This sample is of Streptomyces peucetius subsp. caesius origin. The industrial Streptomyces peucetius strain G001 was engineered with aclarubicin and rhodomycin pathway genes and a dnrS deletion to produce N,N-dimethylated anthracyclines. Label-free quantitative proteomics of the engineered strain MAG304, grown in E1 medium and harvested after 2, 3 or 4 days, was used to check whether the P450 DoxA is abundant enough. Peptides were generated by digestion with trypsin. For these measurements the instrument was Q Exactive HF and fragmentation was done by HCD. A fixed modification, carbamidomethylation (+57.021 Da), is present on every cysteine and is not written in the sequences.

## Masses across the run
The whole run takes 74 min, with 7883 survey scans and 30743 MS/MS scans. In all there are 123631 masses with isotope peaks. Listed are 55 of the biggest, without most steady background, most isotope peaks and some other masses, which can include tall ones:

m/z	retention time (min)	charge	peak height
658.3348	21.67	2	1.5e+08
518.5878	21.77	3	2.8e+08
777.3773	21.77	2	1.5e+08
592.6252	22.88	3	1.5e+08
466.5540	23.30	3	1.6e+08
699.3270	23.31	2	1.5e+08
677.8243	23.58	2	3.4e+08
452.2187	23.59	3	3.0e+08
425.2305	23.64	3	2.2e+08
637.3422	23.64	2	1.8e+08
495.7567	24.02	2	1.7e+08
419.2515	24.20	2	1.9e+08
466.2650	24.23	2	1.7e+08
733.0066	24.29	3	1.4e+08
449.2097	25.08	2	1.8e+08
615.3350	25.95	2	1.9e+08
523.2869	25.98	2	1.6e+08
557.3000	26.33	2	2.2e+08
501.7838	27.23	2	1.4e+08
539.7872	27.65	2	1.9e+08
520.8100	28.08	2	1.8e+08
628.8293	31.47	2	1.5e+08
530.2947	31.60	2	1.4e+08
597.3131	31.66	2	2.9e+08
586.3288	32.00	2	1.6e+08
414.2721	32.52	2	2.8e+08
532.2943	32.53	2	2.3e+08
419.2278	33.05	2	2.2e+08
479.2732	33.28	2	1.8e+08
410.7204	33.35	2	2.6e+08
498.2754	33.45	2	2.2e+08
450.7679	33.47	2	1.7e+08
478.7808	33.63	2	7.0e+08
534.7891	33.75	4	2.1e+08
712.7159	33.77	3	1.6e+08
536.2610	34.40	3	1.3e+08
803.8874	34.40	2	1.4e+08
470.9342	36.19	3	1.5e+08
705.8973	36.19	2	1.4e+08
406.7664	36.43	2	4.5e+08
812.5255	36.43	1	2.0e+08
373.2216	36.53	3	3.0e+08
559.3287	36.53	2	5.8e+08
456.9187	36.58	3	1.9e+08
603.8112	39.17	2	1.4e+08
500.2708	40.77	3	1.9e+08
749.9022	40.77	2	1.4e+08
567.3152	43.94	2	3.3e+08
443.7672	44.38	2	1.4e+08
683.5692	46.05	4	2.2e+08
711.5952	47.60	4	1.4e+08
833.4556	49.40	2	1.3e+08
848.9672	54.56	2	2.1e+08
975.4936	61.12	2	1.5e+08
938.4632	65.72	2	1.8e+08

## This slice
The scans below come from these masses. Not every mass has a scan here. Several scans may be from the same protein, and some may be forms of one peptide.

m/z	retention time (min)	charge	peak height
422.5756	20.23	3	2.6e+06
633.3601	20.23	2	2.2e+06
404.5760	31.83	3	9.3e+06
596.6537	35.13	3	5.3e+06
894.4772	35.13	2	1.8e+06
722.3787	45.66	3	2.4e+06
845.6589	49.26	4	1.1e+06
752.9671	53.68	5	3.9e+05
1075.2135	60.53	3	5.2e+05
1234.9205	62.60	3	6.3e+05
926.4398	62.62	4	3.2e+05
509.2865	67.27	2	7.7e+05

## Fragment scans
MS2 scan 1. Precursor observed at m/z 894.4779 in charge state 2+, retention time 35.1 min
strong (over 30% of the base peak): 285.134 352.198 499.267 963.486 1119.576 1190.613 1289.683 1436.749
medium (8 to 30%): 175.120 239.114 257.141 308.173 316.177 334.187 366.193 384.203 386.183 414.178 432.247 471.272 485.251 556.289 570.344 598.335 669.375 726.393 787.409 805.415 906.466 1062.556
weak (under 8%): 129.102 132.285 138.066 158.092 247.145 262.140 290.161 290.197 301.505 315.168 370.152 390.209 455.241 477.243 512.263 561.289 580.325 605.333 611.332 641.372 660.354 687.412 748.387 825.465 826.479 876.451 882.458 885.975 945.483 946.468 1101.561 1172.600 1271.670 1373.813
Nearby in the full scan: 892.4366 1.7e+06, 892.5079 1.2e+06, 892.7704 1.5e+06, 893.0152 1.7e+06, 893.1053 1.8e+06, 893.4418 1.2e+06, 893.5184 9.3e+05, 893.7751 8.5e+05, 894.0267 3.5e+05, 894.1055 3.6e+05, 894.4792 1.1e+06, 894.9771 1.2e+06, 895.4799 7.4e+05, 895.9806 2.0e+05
Fragment ions: y1 (175.12), y4 (390.21), y5 (477.24), y9 (805.42), y10 (906.47), y11 (963.49), y12 (1062.56), y13 (1119.58), y14 (1190.61), y15 (1289.68), y16 (1436.75), y17 2+ (787.41), b3 (352.20), b4 (499.27), b5 (598.34), b6 (669.38), b7 (726.39), b8 (825.47), y1-NH3 (158.09), y11-H2O (945.48), y11-NH3 (946.47), y13-H2O (1101.56), y14-H2O (1172.60), y15-H2O (1271.67), b3-H2O (334.19), b5-H2O (580.33), a4 (471.27), a5 (570.34), internal TH (239.11), internal FV (247.15), internal HF-CO (257.14), internal HF (285.13), internal GVGT (315.17), internal HFV (384.20), internal THF (386.18), internal HFVA (455.24), internal THFV (485.25)
Likeliest peptide: ITHFVAGVGTGGTISGTGR, 99%

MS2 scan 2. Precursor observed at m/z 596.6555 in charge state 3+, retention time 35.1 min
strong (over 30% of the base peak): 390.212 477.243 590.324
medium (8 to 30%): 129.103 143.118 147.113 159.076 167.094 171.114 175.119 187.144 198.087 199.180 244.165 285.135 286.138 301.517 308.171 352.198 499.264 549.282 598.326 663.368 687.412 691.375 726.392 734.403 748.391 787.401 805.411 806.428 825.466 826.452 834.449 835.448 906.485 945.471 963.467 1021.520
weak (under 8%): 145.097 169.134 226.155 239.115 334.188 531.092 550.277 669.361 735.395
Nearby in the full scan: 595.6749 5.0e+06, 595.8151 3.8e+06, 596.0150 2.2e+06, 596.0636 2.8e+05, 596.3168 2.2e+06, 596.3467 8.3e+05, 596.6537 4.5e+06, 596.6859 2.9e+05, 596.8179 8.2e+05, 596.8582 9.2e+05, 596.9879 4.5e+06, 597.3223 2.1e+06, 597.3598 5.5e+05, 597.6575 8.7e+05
The same neutral mass as scan 1, in a different charge state and at about the same time. Shared peaks include scan 1's b7, b8, y1, y4, y5, y9, y11 and y17 2+.
Fragment ions: y1 (175.12), y4 (390.21), y5 (477.24), y6 (590.32), y7 (691.38), y8 (748.39), y9 (805.41), y11 (963.47), y17 2+ (787.40), b3 (352.20), b4 (499.26), b5 (598.33), b6 (669.36), b7 (726.39), b8 (825.47), b12 2+ (549.28), y11-H2O (945.47), b3-H2O (334.19), a2 (187.14), internal GT (159.08), internal TH (239.12), internal HF (285.14)
Likeliest peptide: ITHFVAGVGTGGTISGTGR, 99%

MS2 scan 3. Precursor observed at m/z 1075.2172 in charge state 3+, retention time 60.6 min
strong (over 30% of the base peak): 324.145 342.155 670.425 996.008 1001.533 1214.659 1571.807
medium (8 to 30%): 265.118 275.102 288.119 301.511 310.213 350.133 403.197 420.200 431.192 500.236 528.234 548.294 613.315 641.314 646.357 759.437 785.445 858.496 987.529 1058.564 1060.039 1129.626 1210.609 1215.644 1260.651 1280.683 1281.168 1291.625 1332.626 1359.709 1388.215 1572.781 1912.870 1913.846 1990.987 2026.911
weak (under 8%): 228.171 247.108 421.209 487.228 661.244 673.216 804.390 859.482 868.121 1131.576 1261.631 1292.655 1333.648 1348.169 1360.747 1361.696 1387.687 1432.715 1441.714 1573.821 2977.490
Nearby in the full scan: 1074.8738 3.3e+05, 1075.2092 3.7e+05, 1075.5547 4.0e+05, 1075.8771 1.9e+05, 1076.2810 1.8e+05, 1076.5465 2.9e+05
Fragment ions: y6 (646.36), y7 (759.44), y8 (858.50), y9 (987.53), y10 (1058.56), y11 (1129.63), y12 (1260.65), y13 (1359.71), y15 (1571.81), y20 (1990.99), y20 2+ (996.01), y21 2+ (1060.04), y24 2+ (1214.66), y27 2+ (1387.69), b3 (350.13), b2-H2O (275.10), b4-H2O (431.19), a2 (265.12), internal PIV (310.21)
Likeliest peptide: EYGVSQMPIVKPGAGHPDVMAAEVIGSVVER as its M+1 isotope, 55%; else EYGVSQ[Deamidated]MPIVKPGAGHPDVMAAEVIGSVVER, 30%

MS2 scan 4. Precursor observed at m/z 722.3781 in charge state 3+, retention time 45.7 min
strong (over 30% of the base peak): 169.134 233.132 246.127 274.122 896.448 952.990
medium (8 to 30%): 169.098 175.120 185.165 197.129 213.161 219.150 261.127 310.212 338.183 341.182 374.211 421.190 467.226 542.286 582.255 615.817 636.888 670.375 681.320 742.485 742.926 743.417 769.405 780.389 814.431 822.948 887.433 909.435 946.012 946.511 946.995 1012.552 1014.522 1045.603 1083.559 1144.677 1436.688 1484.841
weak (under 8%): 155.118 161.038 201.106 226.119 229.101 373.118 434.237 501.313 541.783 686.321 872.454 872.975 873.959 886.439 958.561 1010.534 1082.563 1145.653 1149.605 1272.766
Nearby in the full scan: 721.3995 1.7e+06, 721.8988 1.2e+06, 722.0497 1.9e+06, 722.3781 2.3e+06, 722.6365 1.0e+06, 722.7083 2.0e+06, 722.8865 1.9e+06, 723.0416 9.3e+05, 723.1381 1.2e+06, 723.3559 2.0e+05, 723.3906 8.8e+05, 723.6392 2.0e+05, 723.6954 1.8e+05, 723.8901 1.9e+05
Fragment ions: y1 (175.12), y4 (501.31), y6 (742.49), y8 (958.56), y9 (1045.60), y10 (1144.68), y11 (1272.77), y11 2+ (636.89), y13 (1484.84), y13 2+ (742.93), y14 2+ (822.95), y16 2+ (946.01), b2 (274.12), b3 (421.19), y14-NH3 2+ (814.43), a2 (246.13), precursor 2+ (1082.56), internal PDK (341.18), internal CPD (373.12), y16 2+ M+1 (946.51)
Likeliest peptide: CIFVCPDKVSTDKINVLR as its M+1 isotope, 90%

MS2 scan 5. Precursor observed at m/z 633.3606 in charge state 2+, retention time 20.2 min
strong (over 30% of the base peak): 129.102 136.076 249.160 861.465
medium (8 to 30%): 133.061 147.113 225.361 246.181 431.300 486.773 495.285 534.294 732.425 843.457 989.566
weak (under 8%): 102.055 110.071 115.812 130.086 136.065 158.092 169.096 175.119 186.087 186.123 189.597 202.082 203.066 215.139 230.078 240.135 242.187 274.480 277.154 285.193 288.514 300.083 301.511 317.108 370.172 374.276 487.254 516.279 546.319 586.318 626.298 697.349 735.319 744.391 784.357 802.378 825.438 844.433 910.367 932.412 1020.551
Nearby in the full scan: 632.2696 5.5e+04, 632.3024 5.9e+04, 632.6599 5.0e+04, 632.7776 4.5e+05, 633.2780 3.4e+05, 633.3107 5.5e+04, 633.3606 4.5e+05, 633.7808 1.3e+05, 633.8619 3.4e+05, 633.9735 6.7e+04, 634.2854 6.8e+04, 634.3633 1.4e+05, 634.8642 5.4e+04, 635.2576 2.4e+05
Fragment ions: y1 (147.11), y2 (246.18), y3 (374.28), y4 (431.30), y5 (546.32), y7 (732.43), y8 (861.47), y9 (989.57), y9 2+ (495.29), b2 (277.15), b4 (534.29), y1-H2O (129.10), y1-NH3 (130.09), y8-H2O (843.46), y8-NH3 (844.43), y9-NH3 2+ (486.77), b4-H2O (516.28), a2 (249.16), internal GK (186.12), internal SD (203.07), internal LK (242.19), internal GKV (285.19), immonium E (102.06), immonium Y (136.08)
Likeliest peptide: YLKEVSDGKVK, 99%

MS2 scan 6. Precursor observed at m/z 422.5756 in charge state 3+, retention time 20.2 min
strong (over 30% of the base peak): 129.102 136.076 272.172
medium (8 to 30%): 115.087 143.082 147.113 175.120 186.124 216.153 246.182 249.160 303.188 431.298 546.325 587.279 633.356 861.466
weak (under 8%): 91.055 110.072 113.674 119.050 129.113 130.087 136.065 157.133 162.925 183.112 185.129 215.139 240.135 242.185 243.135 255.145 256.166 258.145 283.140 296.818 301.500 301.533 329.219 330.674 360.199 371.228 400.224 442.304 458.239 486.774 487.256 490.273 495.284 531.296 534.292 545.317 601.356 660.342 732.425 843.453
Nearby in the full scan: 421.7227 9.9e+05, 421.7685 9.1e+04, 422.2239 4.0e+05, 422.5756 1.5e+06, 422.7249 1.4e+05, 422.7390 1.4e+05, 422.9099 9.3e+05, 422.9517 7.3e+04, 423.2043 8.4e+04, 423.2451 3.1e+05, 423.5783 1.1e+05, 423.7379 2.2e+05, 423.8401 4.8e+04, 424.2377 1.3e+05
The same neutral mass as scan 5, at another charge and at about the same time. Recurring here: scan 5's b4, y1, y2, y4, y5, y7, y8 and y9 2+.
Fragment ions: y1 (147.11), y2 (246.18), y4 (431.30), y4 2+ (216.15), y5 (546.33), y7 (732.43), y8 (861.47), y9 2+ (495.28), b4 (534.29), b5 (633.36), y1-H2O (129.10), y1-NH3 (130.09), y8-H2O (843.45), y9-NH3 2+ (486.77), a2 (249.16), internal LKE (371.23), immonium Y (136.08)
Likeliest peptide: YLKEVSDGKVK, 99%

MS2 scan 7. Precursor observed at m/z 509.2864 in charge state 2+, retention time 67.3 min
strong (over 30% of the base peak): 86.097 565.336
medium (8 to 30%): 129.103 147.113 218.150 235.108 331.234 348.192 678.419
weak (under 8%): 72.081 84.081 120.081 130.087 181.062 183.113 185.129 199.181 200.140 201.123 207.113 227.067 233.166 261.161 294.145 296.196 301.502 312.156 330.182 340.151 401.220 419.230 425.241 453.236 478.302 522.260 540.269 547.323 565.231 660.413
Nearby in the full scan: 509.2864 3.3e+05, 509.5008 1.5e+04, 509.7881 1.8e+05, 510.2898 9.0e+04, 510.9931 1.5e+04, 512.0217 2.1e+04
Fragment ions: y1 (147.11), y2 (218.15), y3 (331.23), y4 (478.30), y5 (565.34), y6 (678.42), b2 (227.07), b3 (340.15), b4 (453.24), b5 (540.27), y1-H2O (129.10), y1-NH3 (130.09), y2-H2O (200.14), y2-NH3 (201.12), y5-H2O (547.32), y6-H2O (660.41), b5-H2O (522.26), a3 (312.16), a4 (425.24), internal LA (185.13), internal SF-CO (207.11), internal FL-CO (233.17), internal SF (235.11), internal FL (261.16), internal LSF-H2O (330.18), internal LSF (348.19), internal SFLA (419.23), immonium K-NH3 (84.08), immonium L/I (86.10), immonium F (120.08)
Likeliest peptide: [Gln->pyro-Glu]-QDLLSFLAK, 99%

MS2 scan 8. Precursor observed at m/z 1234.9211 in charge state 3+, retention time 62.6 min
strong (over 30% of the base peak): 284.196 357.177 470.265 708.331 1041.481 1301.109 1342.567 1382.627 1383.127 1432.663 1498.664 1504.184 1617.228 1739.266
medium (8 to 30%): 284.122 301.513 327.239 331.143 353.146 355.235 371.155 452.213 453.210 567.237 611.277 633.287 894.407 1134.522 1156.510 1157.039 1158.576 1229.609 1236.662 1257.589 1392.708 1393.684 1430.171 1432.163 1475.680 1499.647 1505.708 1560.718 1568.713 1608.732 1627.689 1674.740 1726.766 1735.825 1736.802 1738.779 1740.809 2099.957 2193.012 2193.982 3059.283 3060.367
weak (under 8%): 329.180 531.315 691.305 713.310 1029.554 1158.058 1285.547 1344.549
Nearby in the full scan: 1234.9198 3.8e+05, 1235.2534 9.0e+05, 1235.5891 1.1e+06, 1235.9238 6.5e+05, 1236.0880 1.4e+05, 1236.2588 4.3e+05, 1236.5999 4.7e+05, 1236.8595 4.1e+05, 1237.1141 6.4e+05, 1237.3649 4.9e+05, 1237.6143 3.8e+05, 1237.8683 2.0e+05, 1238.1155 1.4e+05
Fragment ions: y3 (453.21), y5 (611.28), y6 (708.33), y7 (894.41), y8 (1041.48), y9 (1156.51), y10 (1285.55), y11 (1342.57), y13 (1498.66), y14 (1627.69), y15 (1726.77), y18 (2099.96), y20 2+ (1157.04), y23 2+ (1257.59), y24 2+ (1301.11), y25 2+ (1382.63), y26 2+ (1432.16), y27 2+ (1475.68), y28 2+ (1504.18), y29 2+ (1568.71), y30 2+ (1617.23), y31 2+ (1674.74), y33 2+ (1738.78), b3 (284.20), b4 (355.24), b5 (470.27), y6-NH3 (691.31), y30-NH3 2+ (1608.73), a4 (327.24), internal ADP (284.12), internal IGAD (357.18), internal PEGS (371.16), internal PEGSVY (633.29), y25 2+ M+1 (1383.13), y26 2+ M+1 (1432.66), y33 2+ M+1 (1739.27)
Likeliest peptide: IIGADPEGSVYSGGSGRPYLVEGVGEDFWPSAYDR, 99%

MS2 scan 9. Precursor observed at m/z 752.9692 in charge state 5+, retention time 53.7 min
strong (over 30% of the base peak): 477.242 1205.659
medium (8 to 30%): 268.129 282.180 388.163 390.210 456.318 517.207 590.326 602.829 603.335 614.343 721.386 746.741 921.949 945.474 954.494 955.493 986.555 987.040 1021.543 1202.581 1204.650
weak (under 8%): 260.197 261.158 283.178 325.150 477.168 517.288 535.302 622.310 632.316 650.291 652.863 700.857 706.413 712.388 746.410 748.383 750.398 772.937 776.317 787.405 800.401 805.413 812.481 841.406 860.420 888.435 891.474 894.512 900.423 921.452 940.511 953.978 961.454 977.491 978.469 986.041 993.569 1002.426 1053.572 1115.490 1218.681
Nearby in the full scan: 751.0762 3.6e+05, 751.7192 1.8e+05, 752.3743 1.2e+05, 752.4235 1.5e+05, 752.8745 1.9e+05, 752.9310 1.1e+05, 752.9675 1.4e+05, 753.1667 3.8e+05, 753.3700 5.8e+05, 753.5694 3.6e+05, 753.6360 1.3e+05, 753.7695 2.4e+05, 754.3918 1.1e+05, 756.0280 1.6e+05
Against scan 2, this peptide measures about 1972.86 Da heavier. The peaks in common include scan 2's y4, y5, y6, y8, y9 and y17 2+.
Fragment ions: y4 (390.21), y5 (477.24), y6 (590.33), y8 (748.38), y9 (805.41), y17 2+ (787.41), b3 (388.16), b4 (517.21), b7 (776.32), b9 (1002.43), b10 (1115.49), b24 3+ (900.42), y11-H2O (945.47)
Likeliest peptide: SHYETTGPELWDQTDGRITHFVAGVGTGGTISGTGR, 90%

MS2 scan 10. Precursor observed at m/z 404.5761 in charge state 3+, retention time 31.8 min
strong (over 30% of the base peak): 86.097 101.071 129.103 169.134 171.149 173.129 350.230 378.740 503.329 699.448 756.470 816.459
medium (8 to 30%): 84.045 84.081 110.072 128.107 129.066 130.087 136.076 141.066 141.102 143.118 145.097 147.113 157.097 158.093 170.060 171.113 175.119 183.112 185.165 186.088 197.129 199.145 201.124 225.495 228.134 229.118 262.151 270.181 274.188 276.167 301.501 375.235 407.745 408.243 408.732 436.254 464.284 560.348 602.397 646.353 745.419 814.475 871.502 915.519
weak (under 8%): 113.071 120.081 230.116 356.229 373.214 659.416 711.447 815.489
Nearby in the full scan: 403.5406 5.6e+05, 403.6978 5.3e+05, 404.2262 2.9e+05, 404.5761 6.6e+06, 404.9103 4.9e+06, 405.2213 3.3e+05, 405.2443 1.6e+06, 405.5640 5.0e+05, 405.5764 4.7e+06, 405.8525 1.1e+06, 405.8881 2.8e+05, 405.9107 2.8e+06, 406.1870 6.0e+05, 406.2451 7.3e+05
Fragment ions: y1 (147.11), y3 (373.21), y8 (871.50), y8 2+ (436.25), b2 (157.10), b3 (270.18), y1-NH3 (130.09), b6-NH3 2+ (276.17), a2 (129.10), immonium E-H2O (84.05), immonium K-NH3 (84.08), immonium L/I (86.10)
Likeliest peptide: VGIARALASEPK, 35%

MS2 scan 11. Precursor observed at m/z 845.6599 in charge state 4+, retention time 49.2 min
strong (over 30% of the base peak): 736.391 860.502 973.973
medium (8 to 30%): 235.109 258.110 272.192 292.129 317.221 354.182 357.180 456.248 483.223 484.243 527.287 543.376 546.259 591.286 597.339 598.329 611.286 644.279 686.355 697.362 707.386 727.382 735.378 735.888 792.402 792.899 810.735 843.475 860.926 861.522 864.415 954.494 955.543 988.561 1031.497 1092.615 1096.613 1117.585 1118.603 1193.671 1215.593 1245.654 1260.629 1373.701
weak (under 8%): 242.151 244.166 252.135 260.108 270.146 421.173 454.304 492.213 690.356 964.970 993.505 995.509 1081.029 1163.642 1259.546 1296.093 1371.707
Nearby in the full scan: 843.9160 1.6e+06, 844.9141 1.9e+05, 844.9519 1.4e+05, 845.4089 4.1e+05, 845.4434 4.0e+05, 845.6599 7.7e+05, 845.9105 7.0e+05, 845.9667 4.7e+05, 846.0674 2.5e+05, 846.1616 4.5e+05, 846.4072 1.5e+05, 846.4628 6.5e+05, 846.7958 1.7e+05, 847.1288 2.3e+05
Fragment ions: y4 (543.38), y4 2+ (272.19), y11 (1371.71), y11 2+ (686.36), y13 2+ (792.40), y14 2+ (860.93), y16 2+ (973.97), y17 2+ (1031.50), y18 2+ (1081.03), y21 2+ (1215.59), y21 3+ (810.74), b2 (235.11), b3 (292.13), b5 (492.21), b6 (591.29), b7 (690.36), y16-H2O 2+ (964.97), b23-NH3 2+ (1259.55), internal PTA-H2O (252.14), internal GAE (258.11), internal PTA (270.15), internal GAEV (357.18), internal YGAE (421.17), internal PTAVD (484.24), y13 2+ M+1 (792.90)
Likeliest peptide: AYGAEVVVCPTAVDPEHPDSYYNVSDRLVR as its M+1 isotope, 90%

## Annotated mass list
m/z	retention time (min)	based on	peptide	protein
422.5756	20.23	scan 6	YLKEVSDGKVK	Cystathionine beta-synthase (A0ABY6I955)
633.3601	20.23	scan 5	YLKEVSDGKVK	Cystathionine beta-synthase (A0ABY6I955)
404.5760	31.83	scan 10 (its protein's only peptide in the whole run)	VGIARALASEPK (only a guess)	Dipeptide/oligopeptide/nickel ABC transporter ATP-binding protein (A0ABY6IGY1), if the peptide is right (rests on one peptide)
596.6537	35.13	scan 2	ITHFVAGVGTGGTISGTGR	Cystathionine beta-synthase (A0ABY6I955)
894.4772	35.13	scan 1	ITHFVAGVGTGGTISGTGR	Cystathionine beta-synthase (A0ABY6I955)
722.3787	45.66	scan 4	CIFVCPDKVSTDKINVLR as its M+1 isotope	Cystathionine beta-synthase (A0ABY6I955)
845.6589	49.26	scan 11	AYGAEVVVCPTAVDPEHPDSYYNVSDRLVR as its M+1 isotope	Cystathionine beta-synthase (A0ABY6I955)
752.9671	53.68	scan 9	SHYETTGPELWDQTDGRITHFVAGVGTGGTISGTGR	Cystathionine beta-synthase (A0ABY6I955)
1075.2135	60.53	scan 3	EYGVSQMPIVKPGAGHPDVMAAEVIGSVVER as its M+1 isotope (uncertain)	Cystathionine beta-synthase (A0ABY6I955)
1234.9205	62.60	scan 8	IIGADPEGSVYSGGSGRPYLVEGVGEDFWPSAYDR	Cystathionine beta-synthase (A0ABY6I955)
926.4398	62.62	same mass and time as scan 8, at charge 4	IIGADPEGSVYSGGSGRPYLVEGVGEDFWPSAYDR	Cystathionine beta-synthase (A0ABY6I955)
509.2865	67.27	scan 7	[Gln->pyro-Glu]-QDLLSFLAK	Cystathionine beta-synthase (A0ABY6I955)

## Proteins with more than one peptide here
- Scans 1, 2, 3, 4, 5, 6, 7, 8, 9 and 11: 8 peptides of Cystathionine beta-synthase (OGH68_14155, A0ABY6I955). These scans cover residues 90-137, 156-237, 358-388 and 450-458 of its 461 residues.